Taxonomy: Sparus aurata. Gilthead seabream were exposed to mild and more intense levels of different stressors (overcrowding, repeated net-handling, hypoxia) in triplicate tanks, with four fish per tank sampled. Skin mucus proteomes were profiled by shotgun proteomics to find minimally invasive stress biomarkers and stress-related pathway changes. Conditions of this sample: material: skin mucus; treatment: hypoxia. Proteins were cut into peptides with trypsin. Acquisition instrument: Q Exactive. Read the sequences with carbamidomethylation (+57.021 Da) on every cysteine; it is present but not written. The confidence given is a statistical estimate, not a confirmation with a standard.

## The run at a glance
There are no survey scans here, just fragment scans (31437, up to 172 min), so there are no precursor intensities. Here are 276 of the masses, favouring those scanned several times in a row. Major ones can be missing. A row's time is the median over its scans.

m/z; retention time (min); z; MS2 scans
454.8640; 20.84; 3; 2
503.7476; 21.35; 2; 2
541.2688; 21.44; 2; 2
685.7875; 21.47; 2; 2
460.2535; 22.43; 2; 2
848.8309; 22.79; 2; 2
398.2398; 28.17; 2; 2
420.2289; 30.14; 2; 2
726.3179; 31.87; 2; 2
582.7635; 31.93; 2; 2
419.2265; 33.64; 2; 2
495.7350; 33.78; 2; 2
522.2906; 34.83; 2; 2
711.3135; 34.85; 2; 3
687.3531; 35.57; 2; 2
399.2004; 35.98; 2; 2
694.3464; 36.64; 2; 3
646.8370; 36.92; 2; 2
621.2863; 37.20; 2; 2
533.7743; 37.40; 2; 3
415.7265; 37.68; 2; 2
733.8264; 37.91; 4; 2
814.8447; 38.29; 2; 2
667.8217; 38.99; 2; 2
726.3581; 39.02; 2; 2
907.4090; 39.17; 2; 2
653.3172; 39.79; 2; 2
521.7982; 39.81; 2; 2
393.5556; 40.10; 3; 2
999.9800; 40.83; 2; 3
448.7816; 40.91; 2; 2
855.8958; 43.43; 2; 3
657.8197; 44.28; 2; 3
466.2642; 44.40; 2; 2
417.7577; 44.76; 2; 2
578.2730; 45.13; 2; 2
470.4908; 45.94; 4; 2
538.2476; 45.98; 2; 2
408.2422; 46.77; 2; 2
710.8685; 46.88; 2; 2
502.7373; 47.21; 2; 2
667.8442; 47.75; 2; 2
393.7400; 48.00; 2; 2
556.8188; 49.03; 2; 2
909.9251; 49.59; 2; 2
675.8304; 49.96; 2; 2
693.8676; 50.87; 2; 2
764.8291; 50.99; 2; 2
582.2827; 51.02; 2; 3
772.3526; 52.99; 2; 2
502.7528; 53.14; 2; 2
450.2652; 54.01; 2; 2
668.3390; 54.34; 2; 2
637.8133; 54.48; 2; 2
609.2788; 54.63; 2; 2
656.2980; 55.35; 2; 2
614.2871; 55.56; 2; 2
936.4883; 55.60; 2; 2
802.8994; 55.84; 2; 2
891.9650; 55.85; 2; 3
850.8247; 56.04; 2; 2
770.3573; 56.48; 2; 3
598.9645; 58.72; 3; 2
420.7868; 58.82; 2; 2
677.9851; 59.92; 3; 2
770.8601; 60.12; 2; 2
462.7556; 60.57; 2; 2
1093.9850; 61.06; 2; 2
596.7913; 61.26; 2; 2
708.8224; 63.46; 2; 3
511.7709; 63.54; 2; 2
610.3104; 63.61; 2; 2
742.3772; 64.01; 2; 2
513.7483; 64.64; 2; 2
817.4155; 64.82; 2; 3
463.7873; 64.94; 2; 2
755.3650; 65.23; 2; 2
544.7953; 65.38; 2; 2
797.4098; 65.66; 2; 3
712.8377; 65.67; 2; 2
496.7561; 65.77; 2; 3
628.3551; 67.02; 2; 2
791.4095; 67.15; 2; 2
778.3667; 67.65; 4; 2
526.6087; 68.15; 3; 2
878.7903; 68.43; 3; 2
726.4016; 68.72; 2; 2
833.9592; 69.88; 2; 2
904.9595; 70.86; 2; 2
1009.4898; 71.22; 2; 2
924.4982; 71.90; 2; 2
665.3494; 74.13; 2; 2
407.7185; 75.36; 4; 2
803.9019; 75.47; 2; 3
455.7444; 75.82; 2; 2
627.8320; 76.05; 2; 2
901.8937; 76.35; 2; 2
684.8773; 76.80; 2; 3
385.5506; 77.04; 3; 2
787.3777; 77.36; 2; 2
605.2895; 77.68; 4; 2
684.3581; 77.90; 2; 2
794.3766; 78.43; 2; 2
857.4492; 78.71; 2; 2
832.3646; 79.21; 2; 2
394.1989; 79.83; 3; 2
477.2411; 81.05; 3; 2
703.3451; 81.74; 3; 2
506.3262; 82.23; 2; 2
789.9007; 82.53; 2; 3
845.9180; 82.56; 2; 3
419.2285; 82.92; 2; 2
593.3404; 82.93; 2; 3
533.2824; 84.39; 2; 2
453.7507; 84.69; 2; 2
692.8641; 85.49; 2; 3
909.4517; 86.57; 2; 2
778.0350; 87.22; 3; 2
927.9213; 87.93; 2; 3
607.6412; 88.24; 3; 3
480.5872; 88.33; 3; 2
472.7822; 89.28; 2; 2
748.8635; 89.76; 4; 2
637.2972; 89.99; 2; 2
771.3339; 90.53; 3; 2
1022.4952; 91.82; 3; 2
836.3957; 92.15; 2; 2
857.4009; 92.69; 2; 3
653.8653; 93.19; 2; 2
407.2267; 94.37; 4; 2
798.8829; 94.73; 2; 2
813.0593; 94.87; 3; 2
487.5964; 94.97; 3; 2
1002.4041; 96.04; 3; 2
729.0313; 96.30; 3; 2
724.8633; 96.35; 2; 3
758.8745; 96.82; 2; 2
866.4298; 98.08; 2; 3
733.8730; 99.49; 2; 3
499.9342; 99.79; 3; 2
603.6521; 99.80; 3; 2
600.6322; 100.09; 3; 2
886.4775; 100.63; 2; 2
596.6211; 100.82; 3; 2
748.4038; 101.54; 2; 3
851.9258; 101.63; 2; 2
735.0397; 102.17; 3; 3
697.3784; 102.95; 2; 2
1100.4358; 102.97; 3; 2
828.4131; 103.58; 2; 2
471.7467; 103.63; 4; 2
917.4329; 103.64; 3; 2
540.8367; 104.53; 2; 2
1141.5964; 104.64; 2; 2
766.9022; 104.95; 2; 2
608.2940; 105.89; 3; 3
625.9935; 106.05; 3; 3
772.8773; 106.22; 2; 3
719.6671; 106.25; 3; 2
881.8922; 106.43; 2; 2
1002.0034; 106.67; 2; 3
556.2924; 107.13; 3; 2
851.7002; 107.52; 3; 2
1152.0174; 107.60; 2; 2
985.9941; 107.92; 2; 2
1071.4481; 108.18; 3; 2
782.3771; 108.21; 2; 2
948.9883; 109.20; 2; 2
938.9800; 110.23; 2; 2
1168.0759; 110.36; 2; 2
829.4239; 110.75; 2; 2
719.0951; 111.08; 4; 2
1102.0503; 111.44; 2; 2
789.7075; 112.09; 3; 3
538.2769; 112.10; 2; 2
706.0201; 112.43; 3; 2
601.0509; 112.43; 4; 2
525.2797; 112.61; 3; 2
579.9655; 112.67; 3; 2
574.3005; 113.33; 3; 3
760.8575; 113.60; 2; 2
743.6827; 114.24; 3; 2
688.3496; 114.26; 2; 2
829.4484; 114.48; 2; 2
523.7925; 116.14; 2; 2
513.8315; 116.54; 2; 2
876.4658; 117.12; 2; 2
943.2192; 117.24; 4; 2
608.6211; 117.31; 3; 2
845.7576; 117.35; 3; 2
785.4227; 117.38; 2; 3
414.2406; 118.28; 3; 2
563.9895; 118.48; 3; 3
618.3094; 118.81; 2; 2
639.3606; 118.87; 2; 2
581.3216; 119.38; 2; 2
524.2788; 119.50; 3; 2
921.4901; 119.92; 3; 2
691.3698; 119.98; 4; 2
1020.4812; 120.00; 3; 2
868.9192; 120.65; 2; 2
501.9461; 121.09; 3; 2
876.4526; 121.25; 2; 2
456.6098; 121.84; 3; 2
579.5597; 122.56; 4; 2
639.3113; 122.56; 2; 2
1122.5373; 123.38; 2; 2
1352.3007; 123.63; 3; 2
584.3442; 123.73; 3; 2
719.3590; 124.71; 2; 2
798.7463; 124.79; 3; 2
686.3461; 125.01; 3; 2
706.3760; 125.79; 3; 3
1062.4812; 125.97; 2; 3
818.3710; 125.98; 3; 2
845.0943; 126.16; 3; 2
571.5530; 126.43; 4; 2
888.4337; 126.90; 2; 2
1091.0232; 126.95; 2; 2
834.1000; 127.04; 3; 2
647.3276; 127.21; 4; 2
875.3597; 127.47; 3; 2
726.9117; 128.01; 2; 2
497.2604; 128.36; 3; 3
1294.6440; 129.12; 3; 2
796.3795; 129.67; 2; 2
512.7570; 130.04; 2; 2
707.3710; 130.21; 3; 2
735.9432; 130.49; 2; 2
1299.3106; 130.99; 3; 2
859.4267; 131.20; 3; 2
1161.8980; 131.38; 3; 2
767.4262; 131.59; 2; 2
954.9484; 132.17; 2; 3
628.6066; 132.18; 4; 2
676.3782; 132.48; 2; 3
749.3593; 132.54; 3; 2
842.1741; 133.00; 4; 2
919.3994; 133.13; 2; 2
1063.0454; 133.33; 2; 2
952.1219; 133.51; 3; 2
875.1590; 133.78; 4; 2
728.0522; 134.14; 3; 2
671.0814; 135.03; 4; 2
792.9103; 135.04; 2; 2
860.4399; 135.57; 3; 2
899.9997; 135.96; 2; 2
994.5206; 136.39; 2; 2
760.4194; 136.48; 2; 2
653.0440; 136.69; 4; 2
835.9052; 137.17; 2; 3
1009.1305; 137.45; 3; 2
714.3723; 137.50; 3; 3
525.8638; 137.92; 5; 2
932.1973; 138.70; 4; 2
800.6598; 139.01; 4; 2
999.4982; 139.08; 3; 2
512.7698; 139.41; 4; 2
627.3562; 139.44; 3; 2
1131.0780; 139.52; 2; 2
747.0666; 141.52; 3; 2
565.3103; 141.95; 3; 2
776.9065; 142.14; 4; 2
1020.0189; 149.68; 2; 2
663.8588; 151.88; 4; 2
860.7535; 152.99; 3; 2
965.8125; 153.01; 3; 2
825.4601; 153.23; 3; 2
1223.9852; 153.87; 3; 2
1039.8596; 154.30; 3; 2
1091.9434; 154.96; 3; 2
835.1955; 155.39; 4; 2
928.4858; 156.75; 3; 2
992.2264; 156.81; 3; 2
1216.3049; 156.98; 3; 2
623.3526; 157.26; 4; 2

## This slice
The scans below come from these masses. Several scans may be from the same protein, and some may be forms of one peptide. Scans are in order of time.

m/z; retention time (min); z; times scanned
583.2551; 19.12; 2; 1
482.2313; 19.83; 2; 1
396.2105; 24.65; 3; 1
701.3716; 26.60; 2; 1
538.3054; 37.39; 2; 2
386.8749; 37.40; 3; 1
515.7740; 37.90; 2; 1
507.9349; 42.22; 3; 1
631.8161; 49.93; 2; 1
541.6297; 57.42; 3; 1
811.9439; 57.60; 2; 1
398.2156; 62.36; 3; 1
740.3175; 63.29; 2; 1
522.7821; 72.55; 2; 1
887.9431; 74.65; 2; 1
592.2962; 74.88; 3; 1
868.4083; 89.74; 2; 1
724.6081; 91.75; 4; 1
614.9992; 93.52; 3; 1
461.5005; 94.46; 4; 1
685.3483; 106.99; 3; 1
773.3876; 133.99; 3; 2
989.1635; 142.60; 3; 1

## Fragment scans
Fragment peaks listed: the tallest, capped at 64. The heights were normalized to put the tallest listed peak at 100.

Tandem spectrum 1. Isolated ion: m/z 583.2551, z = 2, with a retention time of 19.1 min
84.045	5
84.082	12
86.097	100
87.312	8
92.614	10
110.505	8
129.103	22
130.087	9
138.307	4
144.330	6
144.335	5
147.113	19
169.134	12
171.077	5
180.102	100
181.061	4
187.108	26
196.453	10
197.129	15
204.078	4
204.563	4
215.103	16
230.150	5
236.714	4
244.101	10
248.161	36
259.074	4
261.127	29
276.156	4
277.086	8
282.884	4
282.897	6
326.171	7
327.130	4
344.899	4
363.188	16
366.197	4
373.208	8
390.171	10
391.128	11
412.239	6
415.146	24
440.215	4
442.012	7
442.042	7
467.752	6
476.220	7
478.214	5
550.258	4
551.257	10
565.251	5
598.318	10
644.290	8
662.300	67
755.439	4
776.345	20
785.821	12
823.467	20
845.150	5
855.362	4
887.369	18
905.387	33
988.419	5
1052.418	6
Ranking:
* IM[Oxidation]ENPSDDTK	0.99
Peak identities: 86.097 is L/I immonium | 662.300 is y6 | 248.161 is y2 | 905.387 is y8 | 261.127 is b2 | 415.146 is internal PSDD | 129.103 is y1-H2O | 776.345 is y7 | 147.113 is y1 | 887.369 is y8-H2O | 363.188 is y3 | 197.129 is b2-CH4SO | 84.082 is K-NH3 immonium | 391.128 is internal M[Oxidation]EN | 551.257 is precursor-CH4SO(2+) | 390.171 is b3 | 130.087 is y1-NH3 | 277.086 is internal M[Oxidation]E | 644.290 is y6-H2O | 326.171 is b3-CH4SO | 1052.418 is y9 | 478.214 is y4 | 565.251 is y5 | 988.419 is y9-CH4SO | 84.045 is E-H2O immonium | 230.150 is y2-H2O | 440.215 is b4-CH4SO | 259.074 is internal M[Oxidation]E-H2O

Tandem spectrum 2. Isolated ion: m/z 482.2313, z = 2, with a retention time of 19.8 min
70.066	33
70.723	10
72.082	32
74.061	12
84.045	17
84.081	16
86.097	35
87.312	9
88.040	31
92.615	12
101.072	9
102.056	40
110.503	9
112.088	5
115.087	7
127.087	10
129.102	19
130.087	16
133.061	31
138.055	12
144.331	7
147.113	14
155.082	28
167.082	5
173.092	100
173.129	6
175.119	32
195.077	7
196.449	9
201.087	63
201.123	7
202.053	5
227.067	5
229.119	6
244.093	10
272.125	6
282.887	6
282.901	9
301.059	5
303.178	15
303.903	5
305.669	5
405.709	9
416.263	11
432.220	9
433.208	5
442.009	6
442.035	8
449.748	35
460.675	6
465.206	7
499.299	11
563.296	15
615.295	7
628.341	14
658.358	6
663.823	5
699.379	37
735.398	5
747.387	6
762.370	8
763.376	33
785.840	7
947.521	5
Ranking:
* AEAEM[Oxidation]LQR	0.99
Peak identities: 173.092 is a2 | 201.087 is b2 | 102.056 is E immonium | 699.379 is y6-CH4SO | 86.097 is L/I immonium | 763.376 is y6 | 175.119 is y1 | 84.045 is E-H2O immonium | 563.296 is y4 | 303.178 is y2 | 628.341 is y5-CH4SO | 499.299 is y4-CH4SO | 416.263 is y3 | 101.072 is Q immonium | 272.125 is b3 | 112.088 is R-NH3 immonium

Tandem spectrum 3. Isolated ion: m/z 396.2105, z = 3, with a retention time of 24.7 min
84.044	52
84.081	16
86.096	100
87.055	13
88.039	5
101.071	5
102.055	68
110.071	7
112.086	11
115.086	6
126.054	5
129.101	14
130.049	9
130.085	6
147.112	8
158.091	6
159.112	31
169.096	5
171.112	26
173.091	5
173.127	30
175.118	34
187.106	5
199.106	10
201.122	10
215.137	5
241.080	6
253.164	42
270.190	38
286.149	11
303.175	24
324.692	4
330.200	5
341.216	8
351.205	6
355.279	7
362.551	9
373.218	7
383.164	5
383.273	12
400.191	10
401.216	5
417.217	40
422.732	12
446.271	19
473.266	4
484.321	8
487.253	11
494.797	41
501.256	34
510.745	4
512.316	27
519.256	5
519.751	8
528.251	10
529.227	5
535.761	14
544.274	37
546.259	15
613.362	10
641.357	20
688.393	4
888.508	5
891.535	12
Ranking:
* LRIEEENQR	0.99
Peak identities: 86.096 is L/I immonium | 102.055 is E immonium | 84.044 is E-H2O immonium | 253.164 is b2-NH3 | 417.217 is y3 | 270.190 is b2 | 175.118 is y1 | 512.316 is b4 | 303.175 is y2 | 641.357 is b5 | 546.259 is y4 | 87.055 is N immonium | 383.273 is b3 | 286.149 is y2-NH3 | 112.086 is R-NH3 immonium | 613.362 is a5 | 400.191 is y3-NH3 | 528.251 is y4-H2O | 484.321 is a4 | 355.279 is a3 | 158.091 is y1-NH3 | 101.071 is Q immonium

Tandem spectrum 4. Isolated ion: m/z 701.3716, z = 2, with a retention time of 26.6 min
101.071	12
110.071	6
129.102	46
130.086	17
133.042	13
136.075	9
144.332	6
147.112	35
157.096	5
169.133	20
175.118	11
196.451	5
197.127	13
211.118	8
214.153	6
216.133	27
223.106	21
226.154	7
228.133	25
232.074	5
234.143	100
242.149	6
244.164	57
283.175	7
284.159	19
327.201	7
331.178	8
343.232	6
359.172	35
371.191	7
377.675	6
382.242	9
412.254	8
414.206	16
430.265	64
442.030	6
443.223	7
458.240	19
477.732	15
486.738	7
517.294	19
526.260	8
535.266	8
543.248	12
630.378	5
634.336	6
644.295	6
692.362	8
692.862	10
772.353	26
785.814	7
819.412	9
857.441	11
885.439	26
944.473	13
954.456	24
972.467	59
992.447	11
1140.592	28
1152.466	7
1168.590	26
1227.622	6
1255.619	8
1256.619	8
Ranking:
* ARADETQLSPVSK	0.99
Peak identities: 234.143 is y2 | 430.265 is y4 | 972.467 is b9 | 129.102 is y1-H2O | 147.112 is y1 | 1140.592 is a11 | 216.133 is y2-H2O | 772.353 is b7 | 1168.590 is b11 | 885.439 is b8 | 954.456 is b9-H2O | 169.133 is internal PV-CO | 517.294 is y5 | 284.159 is internal SPV | 130.086 is y1-NH3 | 414.206 is b4 | 477.732 is b9-H2O(2+) | 197.127 is internal PV | 944.473 is a9 | 101.071 is Q immonium | 543.248 is b5 | 857.441 is a8 | 692.862 is precursor-H2O(2+) iso1 | 535.266 is b10(2+) | 412.254 is y4-H2O | 692.362 is precursor-H2O(2+) | 526.260 is b10-H2O(2+) | 1256.619 is b12 iso1 | 1255.619 is b12 | 211.118 is b2-NH3 | 486.738 is b9(2+) | 371.191 is internal SPVS | 443.223 is b8(2+) | 377.675 is b7-H2O(2+) | 242.149 is internal QL | 644.295 is b6 | 1227.622 is a12 | 214.153 is internal QL-CO | 630.378 is y6

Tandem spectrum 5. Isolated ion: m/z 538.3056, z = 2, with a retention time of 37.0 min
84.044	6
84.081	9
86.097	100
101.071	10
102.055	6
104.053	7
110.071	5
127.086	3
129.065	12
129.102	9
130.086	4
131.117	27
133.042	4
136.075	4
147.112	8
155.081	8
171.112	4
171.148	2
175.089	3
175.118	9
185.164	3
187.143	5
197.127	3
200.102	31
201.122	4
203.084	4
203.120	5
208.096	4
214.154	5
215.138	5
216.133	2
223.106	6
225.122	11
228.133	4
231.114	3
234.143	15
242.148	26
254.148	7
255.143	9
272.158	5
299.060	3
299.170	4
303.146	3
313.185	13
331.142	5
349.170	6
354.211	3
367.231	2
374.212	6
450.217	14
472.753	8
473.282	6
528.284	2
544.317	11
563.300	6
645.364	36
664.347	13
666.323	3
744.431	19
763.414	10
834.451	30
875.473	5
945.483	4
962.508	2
Ranking:
* IQAVTITDSK	0.99
Peak identities: 86.097 is L/I immonium | 834.451 is y8 | 242.148 is b2 | 234.143 is y2 | 450.217 is y4 | 664.347 is y6 | 313.185 is b3 | 225.122 is b2-NH3 | 763.414 is y7 | 101.071 is Q immonium | 129.102 is y1-H2O | 84.081 is K-NH3 immonium | 472.753 is y9-H2O(2+) | 147.112 is y1 | 254.148 is internal AVT-H2O | 84.044 is Q-NH3 immonium | 563.300 is y5 | 349.170 is y3 | 272.158 is internal AVT | 187.143 is internal TI-CO | 215.138 is internal TI | 214.154 is a2 | 945.483 is y9-NH3 | 299.170 is internal QAV | 201.122 is internal VT | 171.112 is internal AV | 130.086 is y1-NH3 | 197.127 is internal TI-H2O | 962.508 is y9 | 216.133 is y2-H2O
Probable co-eluting peptide: GAAMVTAVAQR/2 at m/z 537.79, with 129.065 is b2 | 175.118 is y1 | 200.102 is b3 | 331.142 is b4 | 374.212 is y3 | 473.282 is y4 | 544.317 is y5 | 645.364 is y6 | 744.431 is y7 | 875.473 is y8

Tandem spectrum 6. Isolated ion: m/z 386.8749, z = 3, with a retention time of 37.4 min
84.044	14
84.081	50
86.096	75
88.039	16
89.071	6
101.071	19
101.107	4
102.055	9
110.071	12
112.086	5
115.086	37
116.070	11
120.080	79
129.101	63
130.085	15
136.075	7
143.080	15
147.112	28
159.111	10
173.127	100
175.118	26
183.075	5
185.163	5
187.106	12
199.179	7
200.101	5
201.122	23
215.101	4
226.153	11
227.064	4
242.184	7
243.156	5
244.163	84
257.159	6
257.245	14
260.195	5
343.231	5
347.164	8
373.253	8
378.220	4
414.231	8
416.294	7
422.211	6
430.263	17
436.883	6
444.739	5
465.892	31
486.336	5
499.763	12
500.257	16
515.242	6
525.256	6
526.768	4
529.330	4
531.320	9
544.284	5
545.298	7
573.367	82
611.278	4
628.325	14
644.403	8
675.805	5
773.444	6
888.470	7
Ranking:
* AAQDELDRLK	0.99
Peak identities: 86.096 is L/I immonium | 129.101 is y1-H2O | 84.081 is K-NH3 immonium | 115.086 is a2 | 147.112 is y1 | 101.071 is Q immonium | 500.257 is y8-NH3(2+) | 88.039 is D immonium | 130.085 is y1-NH3 | 143.080 is b2 | 84.044 is E-H2O immonium | 499.763 is y8-H2O(2+) | 531.320 is y4 | 102.055 is E immonium | 644.403 is y5 | 416.294 is y3 | 888.470 is y7 | 257.159 is y4-H2O(2+) | 773.444 is y6 | 444.739 is y7(2+) | 260.195 is y2 | 112.086 is R-NH3 immonium | 544.284 is y9(2+) | 101.107 is K immonium | 378.220 is y6-H2O(2+)
Probable co-eluting peptide: LKGDVDVSVPK/3 at m/z 386.22, with 242.184 is b2 | 244.163 is y2 | 343.231 is y3 | 414.231 is b4 | 430.263 is y4 | 529.330 is y5 | 628.325 is b6

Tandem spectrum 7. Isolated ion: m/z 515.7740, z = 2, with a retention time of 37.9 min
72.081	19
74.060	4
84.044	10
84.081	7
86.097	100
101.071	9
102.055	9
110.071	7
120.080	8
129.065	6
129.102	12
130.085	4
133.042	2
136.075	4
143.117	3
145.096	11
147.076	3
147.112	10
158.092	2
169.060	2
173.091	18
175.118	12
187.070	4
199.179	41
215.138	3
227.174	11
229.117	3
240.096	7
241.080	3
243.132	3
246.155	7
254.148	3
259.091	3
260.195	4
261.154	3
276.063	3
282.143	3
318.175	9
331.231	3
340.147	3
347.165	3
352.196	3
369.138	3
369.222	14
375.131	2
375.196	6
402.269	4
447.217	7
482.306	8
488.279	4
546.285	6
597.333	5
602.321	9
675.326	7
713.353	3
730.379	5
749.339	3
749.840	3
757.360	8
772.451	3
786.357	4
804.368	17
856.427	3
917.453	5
Ranking:
* LLEEVEGNK	0.99
Peak identities: 86.097 is L/I immonium | 199.179 is a2 | 72.081 is V immonium | 804.368 is y7 | 129.102 is y1-H2O | 227.174 is b2 | 84.044 is E-H2O immonium | 147.112 is y1 | 102.055 is E immonium | 318.175 is y3 | 84.081 is K-NH3 immonium | 447.217 is y4 | 675.326 is y6 | 546.285 is y5 | 917.453 is y8 | 187.070 is internal EG | 786.357 is y7-H2O | 130.085 is y1-NH3 | 215.138 is internal LE-CO | 261.154 is y2 | 241.080 is internal EE-H2O | 259.091 is internal EE | 229.117 is internal EV | 243.132 is internal LE | 169.060 is internal EG-H2O

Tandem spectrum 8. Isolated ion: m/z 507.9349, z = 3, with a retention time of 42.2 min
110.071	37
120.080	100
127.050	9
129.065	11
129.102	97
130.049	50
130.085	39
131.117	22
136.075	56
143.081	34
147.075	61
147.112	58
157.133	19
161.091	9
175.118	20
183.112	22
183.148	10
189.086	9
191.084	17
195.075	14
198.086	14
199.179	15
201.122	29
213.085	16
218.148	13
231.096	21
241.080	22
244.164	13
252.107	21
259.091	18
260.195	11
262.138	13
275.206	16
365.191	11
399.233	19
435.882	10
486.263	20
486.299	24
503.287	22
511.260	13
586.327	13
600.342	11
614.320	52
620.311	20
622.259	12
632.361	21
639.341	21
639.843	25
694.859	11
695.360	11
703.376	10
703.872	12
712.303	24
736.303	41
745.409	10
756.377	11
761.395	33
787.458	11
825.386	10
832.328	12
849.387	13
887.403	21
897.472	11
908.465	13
Ranking:
* RLESQFEEEVKK	0.99
Peak identities: 120.080 is F immonium | 129.102 is y1-H2O | 147.112 is y1 | 614.320 is b5 | 130.085 is y1-NH3 | 761.395 is b6 | 632.361 is y5 | 486.263 is b4 | 399.233 is b3 | 275.206 is y2 | 586.327 is a5 | 908.465 is y7

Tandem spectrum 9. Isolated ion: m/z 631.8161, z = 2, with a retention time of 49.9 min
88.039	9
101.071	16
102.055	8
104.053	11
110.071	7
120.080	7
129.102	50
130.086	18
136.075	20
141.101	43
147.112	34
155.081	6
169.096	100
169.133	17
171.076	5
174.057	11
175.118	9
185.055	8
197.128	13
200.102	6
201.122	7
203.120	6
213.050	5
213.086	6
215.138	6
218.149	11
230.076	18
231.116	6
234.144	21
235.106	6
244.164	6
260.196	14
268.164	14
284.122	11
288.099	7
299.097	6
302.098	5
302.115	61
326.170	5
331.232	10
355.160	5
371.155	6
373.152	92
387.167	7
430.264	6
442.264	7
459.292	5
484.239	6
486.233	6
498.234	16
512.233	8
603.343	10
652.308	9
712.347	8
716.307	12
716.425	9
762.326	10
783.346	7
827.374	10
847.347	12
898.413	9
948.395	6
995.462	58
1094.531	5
Ranking:
* APVPADSLYDSK	0.99
Peak identities: 169.096 is b2 | 995.462 is y9 | 129.102 is y1-H2O | 141.101 is a2 | 147.112 is y1 | 234.144 is y2 | 136.075 is Y immonium | 130.086 is y1-NH3 | 498.234 is y9(2+) | 268.164 is b3 | 284.122 is internal PAD | 827.374 is y7 | 898.413 is y8 | 88.039 is D immonium | 512.233 is y4 | 712.347 is y6 | 484.239 is internal PADSL | 371.155 is internal PADS | 1094.531 is y10

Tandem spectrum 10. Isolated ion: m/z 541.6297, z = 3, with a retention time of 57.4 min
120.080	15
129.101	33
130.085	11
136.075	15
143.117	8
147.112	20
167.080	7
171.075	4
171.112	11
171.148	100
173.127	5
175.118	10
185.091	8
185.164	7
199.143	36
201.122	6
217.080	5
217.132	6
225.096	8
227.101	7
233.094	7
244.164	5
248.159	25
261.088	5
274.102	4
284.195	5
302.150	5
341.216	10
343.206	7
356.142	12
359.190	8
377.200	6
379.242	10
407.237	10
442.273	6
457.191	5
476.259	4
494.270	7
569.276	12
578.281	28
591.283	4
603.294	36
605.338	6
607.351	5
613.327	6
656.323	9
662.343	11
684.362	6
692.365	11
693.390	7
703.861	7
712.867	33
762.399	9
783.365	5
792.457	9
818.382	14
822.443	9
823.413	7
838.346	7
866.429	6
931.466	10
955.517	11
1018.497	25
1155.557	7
Ranking:
* VVLGVHSLSQPEETK	0.99
Peak identities: 171.148 is a2 | 603.294 is y5 | 199.143 is b2 | 129.101 is y1-H2O | 712.867 is y13(2+) | 578.281 is y10(2+) | 1018.497 is y9 | 248.159 is y2 | 147.112 is y1 | 818.382 is y7 | 569.276 is y10-H2O(2+) | 356.142 is internal PEE | 130.085 is y1-NH3 | 171.112 is internal LG | 931.466 is y8 | 407.237 is internal LGVH | 656.323 is y12(2+) | 762.399 is y14(2+) | 225.096 is internal HS | 359.190 is y3-H2O | 143.117 is internal LG-CO | 1155.557 is y10 | 227.101 is internal PE | 703.861 is y13-H2O(2+) | 377.200 is y3 | 201.122 is internal SL | 173.127 is internal SL-CO | 457.191 is internal PEET | 302.150 is y5(2+)

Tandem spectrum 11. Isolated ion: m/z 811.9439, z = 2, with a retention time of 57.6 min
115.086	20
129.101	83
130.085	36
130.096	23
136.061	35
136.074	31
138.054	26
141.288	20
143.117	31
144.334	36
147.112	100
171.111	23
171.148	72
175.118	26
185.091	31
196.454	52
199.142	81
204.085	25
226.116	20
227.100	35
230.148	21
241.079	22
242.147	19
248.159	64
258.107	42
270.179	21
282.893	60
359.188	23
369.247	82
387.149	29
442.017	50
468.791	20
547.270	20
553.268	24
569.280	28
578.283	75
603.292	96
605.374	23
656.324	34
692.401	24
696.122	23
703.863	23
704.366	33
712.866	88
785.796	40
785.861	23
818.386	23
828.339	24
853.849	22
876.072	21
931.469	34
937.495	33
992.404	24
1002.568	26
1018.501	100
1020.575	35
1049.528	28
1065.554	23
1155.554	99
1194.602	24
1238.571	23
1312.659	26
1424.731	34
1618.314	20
The same neutral mass as scan 10, at another charge and at about the same time. Shared peaks include scan 10's y5, y7, y8, y9, y10, y10(2+), y12(2+) and y13(2+).
Ranking:
* VVLGVHSLSQPEETK	0.99
Peak identities: 147.112 is y1 | 1018.501 is y9 | 1155.554 is y10 | 603.292 is y5 | 712.866 is y13(2+) | 129.101 is y1-H2O | 369.247 is b4 | 199.142 is b2 | 578.283 is y10(2+) | 171.148 is a2 | 248.159 is y2 | 130.085 is y1-NH3 | 1020.575 is b10 | 227.100 is internal PE | 656.324 is y12(2+) | 931.469 is y8 | 1424.731 is y13 | 704.366 is y13-H2O(2+) iso1 | 143.117 is internal LG-CO | 569.280 is y10-H2O(2+) | 1002.568 is b10-H2O | 692.401 is b7 | 703.863 is y13-H2O(2+) | 818.386 is y7 | 605.374 is b6 | 171.111 is internal LG | 359.188 is y3-H2O | 230.148 is y2-H2O | 270.179 is internal VLG | 226.116 is internal QP

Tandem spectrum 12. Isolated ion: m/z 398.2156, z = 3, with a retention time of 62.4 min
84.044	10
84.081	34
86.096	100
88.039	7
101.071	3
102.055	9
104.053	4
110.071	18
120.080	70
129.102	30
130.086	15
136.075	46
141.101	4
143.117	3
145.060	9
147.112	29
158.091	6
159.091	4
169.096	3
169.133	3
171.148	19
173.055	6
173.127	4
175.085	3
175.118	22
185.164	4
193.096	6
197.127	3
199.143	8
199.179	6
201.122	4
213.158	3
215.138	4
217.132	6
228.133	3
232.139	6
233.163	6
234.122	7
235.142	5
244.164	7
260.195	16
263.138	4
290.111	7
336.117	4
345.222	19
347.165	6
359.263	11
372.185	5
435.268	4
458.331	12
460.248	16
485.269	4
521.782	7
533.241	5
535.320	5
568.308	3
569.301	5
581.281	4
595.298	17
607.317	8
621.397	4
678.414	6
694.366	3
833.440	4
Ranking:
* KNEITFDGLR	0.99
Peak identities: 86.096 is L/I immonium | 120.080 is F immonium | 84.081 is K-NH3 immonium | 175.118 is y1 | 345.222 is y3 | 460.248 is y4 | 84.044 is E-H2O immonium | 102.055 is E immonium | 607.317 is y5 | 88.039 is D immonium | 158.091 is y1-NH3 | 372.185 is b3 | 485.269 is b4 | 568.308 is b5-H2O

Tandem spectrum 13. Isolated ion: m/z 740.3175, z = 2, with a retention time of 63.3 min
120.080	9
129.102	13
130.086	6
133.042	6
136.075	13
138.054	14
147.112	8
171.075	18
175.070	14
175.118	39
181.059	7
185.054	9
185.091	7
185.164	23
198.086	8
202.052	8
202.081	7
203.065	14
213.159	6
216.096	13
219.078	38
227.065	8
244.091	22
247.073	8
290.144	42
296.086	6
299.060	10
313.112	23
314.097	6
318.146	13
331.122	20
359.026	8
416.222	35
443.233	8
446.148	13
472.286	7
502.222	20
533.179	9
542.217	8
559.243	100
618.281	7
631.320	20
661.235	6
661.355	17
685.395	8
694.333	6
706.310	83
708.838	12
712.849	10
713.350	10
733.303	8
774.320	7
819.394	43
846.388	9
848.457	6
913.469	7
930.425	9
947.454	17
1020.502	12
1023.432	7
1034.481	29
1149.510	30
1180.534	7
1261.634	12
Ranking:
* DSQDSQLFGPDDR	0.99
Peak identities: 559.243 is y5 | 706.310 is y6 | 819.394 is y7 | 290.144 is y2 | 175.118 is y1 | 1149.510 is y10 | 1034.481 is y9 | 313.112 is b3-H2O | 244.091 is internal QD | 502.222 is y4 | 331.122 is b3 | 947.454 is y8 | 203.065 is b2 | 175.070 is a2 | 446.148 is b4 | 216.096 is internal SQ | 930.425 is y8-NH3 | 185.054 is b2-H2O | 120.080 is F immonium | 533.179 is b5 | 198.086 is internal SQ-H2O | 542.217 is y5-NH3 | 774.320 is b7 | 661.235 is b6 | 314.097 is b3-NH3

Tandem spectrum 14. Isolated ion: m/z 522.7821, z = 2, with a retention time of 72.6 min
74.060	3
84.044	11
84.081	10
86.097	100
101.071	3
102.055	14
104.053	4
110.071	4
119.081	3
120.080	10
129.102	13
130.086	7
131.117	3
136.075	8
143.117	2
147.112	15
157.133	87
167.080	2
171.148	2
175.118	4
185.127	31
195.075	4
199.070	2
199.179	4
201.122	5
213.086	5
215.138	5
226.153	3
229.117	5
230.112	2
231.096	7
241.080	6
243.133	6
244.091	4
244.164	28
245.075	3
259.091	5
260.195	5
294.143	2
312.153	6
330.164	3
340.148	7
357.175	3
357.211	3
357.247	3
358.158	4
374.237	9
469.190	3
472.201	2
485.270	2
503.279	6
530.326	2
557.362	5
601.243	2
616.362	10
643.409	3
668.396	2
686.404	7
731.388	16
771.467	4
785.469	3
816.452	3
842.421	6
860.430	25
Ranking:
* ALEDLENLK	0.99
Peak identities: 86.097 is L/I immonium | 157.133 is a2 | 185.127 is b2 | 860.430 is y7 | 731.388 is y6 | 147.112 is y1 | 102.055 is E immonium | 129.102 is y1-H2O | 84.044 is E-H2O immonium | 84.081 is K-NH3 immonium | 616.362 is y5 | 374.237 is y3 | 130.086 is y1-NH3 | 340.148 is internal LED-H2O | 503.279 is y4 | 842.421 is y7-H2O | 243.133 is internal LE | 229.117 is internal DL | 215.138 is internal LE-CO | 201.122 is internal DL-CO | 260.195 is y2 | 358.158 is internal LED | 244.091 is internal EN | 357.211 is y3-NH3 | 357.175 is internal LEN | 245.075 is internal ED | 472.201 is internal DLEN | 485.270 is y4-H2O

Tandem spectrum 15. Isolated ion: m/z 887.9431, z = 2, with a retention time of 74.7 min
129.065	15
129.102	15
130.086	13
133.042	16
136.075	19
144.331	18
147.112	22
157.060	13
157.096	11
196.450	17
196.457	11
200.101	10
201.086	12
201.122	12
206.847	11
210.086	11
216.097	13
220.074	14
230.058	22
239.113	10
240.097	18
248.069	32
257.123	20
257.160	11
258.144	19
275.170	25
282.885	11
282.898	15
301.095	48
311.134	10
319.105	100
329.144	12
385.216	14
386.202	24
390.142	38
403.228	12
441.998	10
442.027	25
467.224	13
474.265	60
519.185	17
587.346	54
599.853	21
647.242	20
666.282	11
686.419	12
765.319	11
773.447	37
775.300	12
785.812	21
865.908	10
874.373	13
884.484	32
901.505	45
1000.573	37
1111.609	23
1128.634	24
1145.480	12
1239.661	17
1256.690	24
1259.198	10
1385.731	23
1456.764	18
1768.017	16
Ranking:
* CSAAEQQVQSVLAQQK	0.99
Peak identities: 319.105 is b3 | 474.265 is y4 | 587.346 is y5 | 301.095 is b3-H2O | 901.505 is y8 | 390.142 is b4 | 773.447 is y7 | 1000.573 is y9 | 248.069 is b2 | 884.484 is y8-NH3 | 275.170 is y2 | 1128.634 is y10 | 386.202 is y3-NH3 | 1256.690 is y11 | 1385.731 is y12 | 1111.609 is y10-NH3 | 230.058 is b2-H2O | 147.112 is y1 | 647.242 is b6 | 257.123 is internal QQ | 258.144 is y2-NH3 | 1456.764 is y13 | 519.185 is b5 | 1239.661 is y11-NH3 | 133.042 is a1 | 129.102 is y1-H2O | 220.074 is a2 | 385.216 is y3-H2O | 130.086 is y1-NH3 | 874.373 is b8 | 216.097 is internal QS | 686.419 is y6 | 403.228 is y3 | 775.300 is b7 | 201.086 is internal AE | 329.144 is internal AEQ | 257.160 is y2-H2O | 311.134 is internal AEQ-H2O | 200.101 is internal AQ

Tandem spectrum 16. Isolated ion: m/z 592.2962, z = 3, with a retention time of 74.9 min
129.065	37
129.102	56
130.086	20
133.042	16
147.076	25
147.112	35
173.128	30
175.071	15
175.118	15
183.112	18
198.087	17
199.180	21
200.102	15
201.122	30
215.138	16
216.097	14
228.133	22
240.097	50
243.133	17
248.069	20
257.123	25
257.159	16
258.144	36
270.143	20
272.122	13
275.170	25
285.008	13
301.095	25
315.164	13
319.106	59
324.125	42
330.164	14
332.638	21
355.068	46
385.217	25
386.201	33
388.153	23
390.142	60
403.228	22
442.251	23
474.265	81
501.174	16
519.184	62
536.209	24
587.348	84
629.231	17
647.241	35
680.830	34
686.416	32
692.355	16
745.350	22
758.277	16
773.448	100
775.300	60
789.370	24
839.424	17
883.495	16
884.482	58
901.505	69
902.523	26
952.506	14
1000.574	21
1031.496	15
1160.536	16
The same neutral mass as scan 15, at another charge and at about the same time. The peaks in common include scan 15's y2, y3, y4, y5, y6, y7, y8 and y9.
Ranking:
* CSAAEQQVQSVLAQQK	0.99
Peak identities: 773.448 is y7 | 587.348 is y5 | 474.265 is y4 | 901.505 is y8 | 519.184 is b5 | 390.142 is b4 | 775.300 is b7 | 319.106 is b3 | 884.482 is y8-NH3 | 129.102 is y1-H2O | 258.144 is y2-NH3 | 147.112 is y1 | 647.241 is b6 | 386.201 is y3-NH3 | 686.416 is y6 | 257.123 is internal QQ | 385.217 is y3-H2O | 275.170 is y2 | 301.095 is b3-H2O | 442.251 is y8-H2O(2+) | 228.133 is internal QV | 403.228 is y3 | 1000.574 is y9 | 130.086 is y1-NH3 | 248.069 is b2 | 198.087 is internal QS-H2O | 629.231 is b6-H2O | 758.277 is b7-NH3 | 257.159 is y2-H2O | 883.495 is y8-H2O | 133.042 is a1 | 501.174 is b5-H2O | 200.102 is internal AQ | 216.097 is internal QS | 315.164 is internal VQS | 272.122 is internal AAE

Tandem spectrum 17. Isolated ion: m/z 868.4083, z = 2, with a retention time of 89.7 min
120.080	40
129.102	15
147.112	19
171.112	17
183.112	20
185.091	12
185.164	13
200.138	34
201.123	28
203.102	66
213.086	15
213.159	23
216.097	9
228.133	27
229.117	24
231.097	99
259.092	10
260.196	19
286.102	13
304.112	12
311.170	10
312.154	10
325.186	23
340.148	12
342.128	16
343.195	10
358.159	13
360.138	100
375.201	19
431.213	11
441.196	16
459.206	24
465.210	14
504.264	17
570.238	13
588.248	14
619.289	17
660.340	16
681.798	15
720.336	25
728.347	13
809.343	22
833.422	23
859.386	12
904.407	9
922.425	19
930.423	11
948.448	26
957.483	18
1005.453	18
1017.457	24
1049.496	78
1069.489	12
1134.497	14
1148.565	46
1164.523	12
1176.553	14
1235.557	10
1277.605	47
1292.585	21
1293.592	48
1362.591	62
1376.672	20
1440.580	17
Ranking:
* TEEVEVTDLTDEDLK	0.99
Peak identities: 360.138 is b3 | 231.097 is b2 | 1049.496 is y9 | 203.102 is a2 | 1277.605 is y11 | 1148.565 is y10 | 201.123 is internal VT | 948.448 is y8 | 720.336 is y6 | 459.206 is b4 | 229.117 is internal EV | 833.422 is y7 | 183.112 is internal VT-H2O | 1376.672 is y12 | 260.196 is y2 | 147.112 is y1 | 504.264 is y4 | 619.289 is y5 | 441.196 is b4-H2O | 342.128 is b3-H2O | 129.102 is y1-H2O | 213.086 is b2-H2O | 588.248 is b5 | 570.238 is b5-H2O | 358.159 is internal EEV | 340.148 is internal EEV-H2O | 431.213 is a4 | 259.092 is internal EE

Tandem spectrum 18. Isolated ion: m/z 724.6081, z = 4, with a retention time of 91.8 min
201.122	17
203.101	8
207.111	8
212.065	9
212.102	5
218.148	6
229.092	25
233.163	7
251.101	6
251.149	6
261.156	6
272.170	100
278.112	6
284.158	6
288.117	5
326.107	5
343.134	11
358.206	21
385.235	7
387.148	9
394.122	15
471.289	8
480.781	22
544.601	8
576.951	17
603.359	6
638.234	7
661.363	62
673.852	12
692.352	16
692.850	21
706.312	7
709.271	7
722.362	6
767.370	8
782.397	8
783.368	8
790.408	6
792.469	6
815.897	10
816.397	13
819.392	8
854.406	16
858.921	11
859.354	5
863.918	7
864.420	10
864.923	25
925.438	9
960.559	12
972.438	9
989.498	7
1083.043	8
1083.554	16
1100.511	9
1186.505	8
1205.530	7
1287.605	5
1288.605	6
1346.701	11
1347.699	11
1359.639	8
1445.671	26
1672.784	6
Ranking:
* VTTGEENPDDAAHVLPSSDPAAHLLPNK	0.90
Peak identities: 480.781 is y9(2+) | 358.206 is y3 | 201.122 is b2 | 1083.554 is y21(2+) iso1 | 960.559 is y9 | 673.852 is y13(2+) | 1347.699 is y13 iso1 | 1346.701 is y13 | 1083.043 is y21(2+) | 471.289 is y4 | 1288.605 is y25-H2O(2+) | 722.362 is y21(3+) | 284.158 is b3-H2O | 261.156 is y2 | 792.469 is y7

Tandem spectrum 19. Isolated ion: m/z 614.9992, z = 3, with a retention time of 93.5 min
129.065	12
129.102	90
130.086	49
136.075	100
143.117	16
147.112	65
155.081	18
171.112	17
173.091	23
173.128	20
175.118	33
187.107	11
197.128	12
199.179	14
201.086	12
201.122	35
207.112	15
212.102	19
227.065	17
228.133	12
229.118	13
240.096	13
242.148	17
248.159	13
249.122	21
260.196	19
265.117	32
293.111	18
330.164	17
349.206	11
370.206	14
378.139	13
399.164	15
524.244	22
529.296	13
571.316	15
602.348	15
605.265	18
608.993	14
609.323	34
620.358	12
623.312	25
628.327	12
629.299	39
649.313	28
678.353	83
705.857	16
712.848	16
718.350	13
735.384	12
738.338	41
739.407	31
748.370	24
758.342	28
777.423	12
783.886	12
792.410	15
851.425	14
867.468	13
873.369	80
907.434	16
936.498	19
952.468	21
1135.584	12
Ranking:
* QEHGAVLQLQHEAAALK	0.90
Peak identities: 129.102 is y1-H2O | 147.112 is y1 | 130.086 is y1-NH3 | 609.323 is precursor-NH3(3+) | 739.407 is y7 | 748.370 is b14-NH3(2+) | 260.196 is y2 | 605.265 is b6-NH3 | 712.848 is b13-NH3(2+) | 602.348 is y6 | 370.206 is y7(2+) | 608.993 is precursor-H2O(3+) | 529.296 is y15(3+) | 378.139 is b3-NH3 | 718.350 is b7-NH3 | 240.096 is b2-H2O | 867.468 is y8 | 735.384 is b7 | 783.886 is b15-NH3(2+) | 228.133 is internal GAV
Probable co-eluting peptide: EAFSLFDKDGDGTITTK/3 at m/z 615.64, with 201.086 is b2 | 248.159 is y2 | 349.206 is y3 | 620.358 is y6 | 792.410 is y8 | 907.434 is y9

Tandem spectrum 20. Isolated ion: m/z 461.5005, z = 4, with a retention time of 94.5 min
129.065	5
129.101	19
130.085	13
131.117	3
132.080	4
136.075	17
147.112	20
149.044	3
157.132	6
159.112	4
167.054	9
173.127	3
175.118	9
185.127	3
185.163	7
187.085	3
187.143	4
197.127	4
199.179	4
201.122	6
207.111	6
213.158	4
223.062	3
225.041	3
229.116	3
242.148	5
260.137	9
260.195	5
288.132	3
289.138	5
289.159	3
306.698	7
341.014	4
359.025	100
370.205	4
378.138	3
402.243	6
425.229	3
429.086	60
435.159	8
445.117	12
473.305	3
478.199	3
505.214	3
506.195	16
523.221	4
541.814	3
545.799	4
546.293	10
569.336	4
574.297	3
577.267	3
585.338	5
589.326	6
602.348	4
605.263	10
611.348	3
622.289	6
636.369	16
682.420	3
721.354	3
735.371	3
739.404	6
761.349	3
The same neutral mass as scan 19, in a different charge state. Recurring here: scan 19's b7, y1, y2, y6, y7 and y7(2+).
Ranking:
* QEHGAVLQLQHEAAALK	0.99
Peak identities: 147.112 is y1 | 129.101 is y1-H2O | 506.195 is b5-NH3 | 130.085 is y1-NH3 | 546.293 is y10-NH3(2+) | 605.263 is b6-NH3 | 435.159 is b4-NH3 | 739.404 is y7 | 622.289 is b6 | 260.195 is y2 | 523.221 is b5 | 370.205 is y7(2+) | 602.348 is y6 | 545.799 is y10-H2O(2+) | 505.214 is b5-H2O | 378.138 is b3-NH3 | 721.354 is b13(2+) | 611.348 is y11(2+) | 425.229 is y8-H2O(2+) | 473.305 is y5 | 735.371 is b7

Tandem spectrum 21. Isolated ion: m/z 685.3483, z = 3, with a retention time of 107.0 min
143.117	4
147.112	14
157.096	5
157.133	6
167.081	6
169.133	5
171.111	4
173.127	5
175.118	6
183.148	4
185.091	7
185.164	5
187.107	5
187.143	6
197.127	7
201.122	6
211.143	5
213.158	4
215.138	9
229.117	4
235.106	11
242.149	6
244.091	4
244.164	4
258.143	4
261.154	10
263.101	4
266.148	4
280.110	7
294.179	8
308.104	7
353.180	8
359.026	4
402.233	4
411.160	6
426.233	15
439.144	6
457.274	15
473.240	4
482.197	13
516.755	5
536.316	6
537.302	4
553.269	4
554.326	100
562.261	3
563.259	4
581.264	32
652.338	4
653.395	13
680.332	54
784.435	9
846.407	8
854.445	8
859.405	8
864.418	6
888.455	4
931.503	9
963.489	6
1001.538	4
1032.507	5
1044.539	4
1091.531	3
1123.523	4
Ranking:
* SGHEAVVPSVCFMVPPVNK	0.90
Peak identities: 554.326 is y5 | 680.332 is b7 | 581.264 is b6 | 457.274 is y4 | 147.112 is y1 | 653.395 is y6 | 482.197 is b5 | 261.154 is y2 | 931.503 is y8 | 784.435 is y7 | 846.407 is b9-H2O | 294.179 is internal VPP | 308.104 is internal CF | 280.110 is internal CF-CO | 197.127 is internal VP | 185.091 is internal PS | 439.144 is internal CFM | 963.489 is b10 | 167.081 is internal PS-H2O | 864.418 is b9 | 411.160 is b4 | 169.133 is internal VP-CO | 187.107 is internal SV | 157.096 is internal PS-CO | 143.117 is internal AV-CO | 563.259 is b6-H2O | 553.269 is a6 | 537.302 is y5-NH3 | 1123.523 is b11 | 652.338 is a7 | 171.111 is internal AV | 473.240 is b10-H2O(2+) | 1091.531 is y9 | 562.261 is b11(2+)

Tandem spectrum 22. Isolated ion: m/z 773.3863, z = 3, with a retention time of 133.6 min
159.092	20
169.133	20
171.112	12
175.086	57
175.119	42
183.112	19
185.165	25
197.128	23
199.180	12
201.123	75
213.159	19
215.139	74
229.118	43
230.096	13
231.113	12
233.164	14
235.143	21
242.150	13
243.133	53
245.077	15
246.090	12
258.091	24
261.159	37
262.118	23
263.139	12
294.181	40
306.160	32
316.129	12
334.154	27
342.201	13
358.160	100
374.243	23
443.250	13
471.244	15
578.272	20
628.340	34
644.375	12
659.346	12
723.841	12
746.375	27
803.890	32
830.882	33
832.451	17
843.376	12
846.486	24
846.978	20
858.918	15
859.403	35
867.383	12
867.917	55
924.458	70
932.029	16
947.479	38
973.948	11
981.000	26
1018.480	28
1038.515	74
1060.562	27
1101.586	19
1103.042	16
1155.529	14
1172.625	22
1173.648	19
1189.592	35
Ranking:
* LEDLLQDAVEEREQLNEFK	0.90
Peak identities: 358.160 is b3 | 215.139 is a2 | 1038.515 is y17(2+) | 924.458 is y15(2+) | 867.917 is y14(2+) | 243.133 is b2 | 294.181 is y2 | 859.403 is y14-NH3(2+) | 803.890 is y13(2+) | 746.375 is y12(2+) | 981.000 is y16(2+) | 1103.042 is y18(2+) | 471.244 is b4 | 858.918 is y14-H2O(2+) | 443.250 is a4 | 342.201 is internal DLL

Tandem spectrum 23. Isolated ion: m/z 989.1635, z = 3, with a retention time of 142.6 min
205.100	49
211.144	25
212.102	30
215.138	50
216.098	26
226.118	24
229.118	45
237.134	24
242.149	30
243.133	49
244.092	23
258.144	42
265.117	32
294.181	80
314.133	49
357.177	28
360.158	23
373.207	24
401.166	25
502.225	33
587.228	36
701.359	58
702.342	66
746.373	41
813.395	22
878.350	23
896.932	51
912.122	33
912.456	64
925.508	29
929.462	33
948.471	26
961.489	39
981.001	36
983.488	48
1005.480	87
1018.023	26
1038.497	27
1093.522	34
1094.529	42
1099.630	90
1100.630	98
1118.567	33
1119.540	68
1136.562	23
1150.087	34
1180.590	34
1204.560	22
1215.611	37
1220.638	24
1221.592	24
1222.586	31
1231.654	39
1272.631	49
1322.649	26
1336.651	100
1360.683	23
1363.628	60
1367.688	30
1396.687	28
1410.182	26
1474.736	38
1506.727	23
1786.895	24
Against scan 22, this peptide measures about 647.33 Da heavier. Shared peaks include scan 22's y2, y12(2+) and y16(2+). Moved by the same mass: that scan's b3 to 1005.480 (b9 here), b4 to 1118.567 (b10 here).
Ranking:
* STTTTRLEDLLQDAVEEREQLNEFK	0.90
Peak identities: 1336.651 is b23(2+) | 1005.480 is b9 | 294.181 is y2 | 702.342 is y11-NH3(2+) | 983.488 is precursor-NH3(3+) | 1094.529 is b19(2+) | 746.373 is y12(2+) | 1231.654 is b11 | 1474.736 is b13 | 981.001 is y16(2+) | 1118.567 is b10 | 357.177 is internal LQD | 1410.182 is b24(2+)

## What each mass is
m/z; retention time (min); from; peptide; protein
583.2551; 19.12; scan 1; IM[Oxidation]ENPSDDTK; Plectin b (A0A671WSJ2)
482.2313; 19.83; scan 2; AEAEM[Oxidation]LQR; Plectin b (A0A671WSJ2)
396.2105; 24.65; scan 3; LRIEEENQR; Plectin b (A0A671WSJ2)
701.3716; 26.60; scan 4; ARADETQLSPVSK; Plectin b (A0A671WSJ2)
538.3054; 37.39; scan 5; IQAVTITDSK; Plectin b (A0A671WSJ2)
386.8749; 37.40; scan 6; AAQDELDRLK; Plectin b (A0A671WSJ2)
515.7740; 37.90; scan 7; LLEEVEGNK; Plectin b (A0A671WSJ2)
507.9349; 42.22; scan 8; RLESQFEEEVKK; Plectin b (A0A671WSJ2)
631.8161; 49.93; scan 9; APVPADSLYDSK; Plectin b (A0A671WSJ2)
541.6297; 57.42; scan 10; VVLGVHSLSQPEETK; cfd
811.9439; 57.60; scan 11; VVLGVHSLSQPEETK; cfd
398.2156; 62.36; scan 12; KNEITFDGLR; Plectin b (A0A671WSJ2)
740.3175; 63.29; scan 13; DSQDSQLFGPDDR; Plectin b (A0A671WSJ2)
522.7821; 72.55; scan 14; ALEDLENLK; Plectin b (A0A671WSJ2)
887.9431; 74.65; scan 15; CSAAEQQVQSVLAQQK; Plectin b (A0A671WSJ2)
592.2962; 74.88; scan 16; CSAAEQQVQSVLAQQK; Plectin b (A0A671WSJ2)
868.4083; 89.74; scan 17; TEEVEVTDLTDEDLK; TMPO
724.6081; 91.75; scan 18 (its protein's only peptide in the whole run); VTTGEENPDDAAHVLPSSDPAAHLLPNK; PRKDC (rests on one peptide)
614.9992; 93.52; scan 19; QEHGAVLQLQHEAAALK; Plectin b (A0A671WSJ2)
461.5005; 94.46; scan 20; QEHGAVLQLQHEAAALK; Plectin b (A0A671WSJ2)
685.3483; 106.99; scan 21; SGHEAVVPSVCFMVPPVNK; Plectin b (A0A671WSJ2)
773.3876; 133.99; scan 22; LEDLLQDAVEEREQLNEFK; Plectin b (A0A671WSJ2)
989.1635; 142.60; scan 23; STTTTRLEDLLQDAVEEREQLNEFK; Plectin b (A0A671WSJ2)

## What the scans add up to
- Scans 1, 2, 3, 4, 5, 6, 7, 8, 9, 12, 13, 14, 15, 16, 19, 20, 21, 22 and 23: 17 peptides of Plectin b (LOC115567390, A0A671WSJ2). These scans cover residues 610-622, 789-813, 880-898, 972-984, 1287-1296, 1308-1316, 1588-1596, 1652-1668, 2060-2069, 2100-2115, 2290-2298, 2372-2379, 2560-2571, 2887-2896, 3013-3022 and 3354-3365 of its 4581 residues.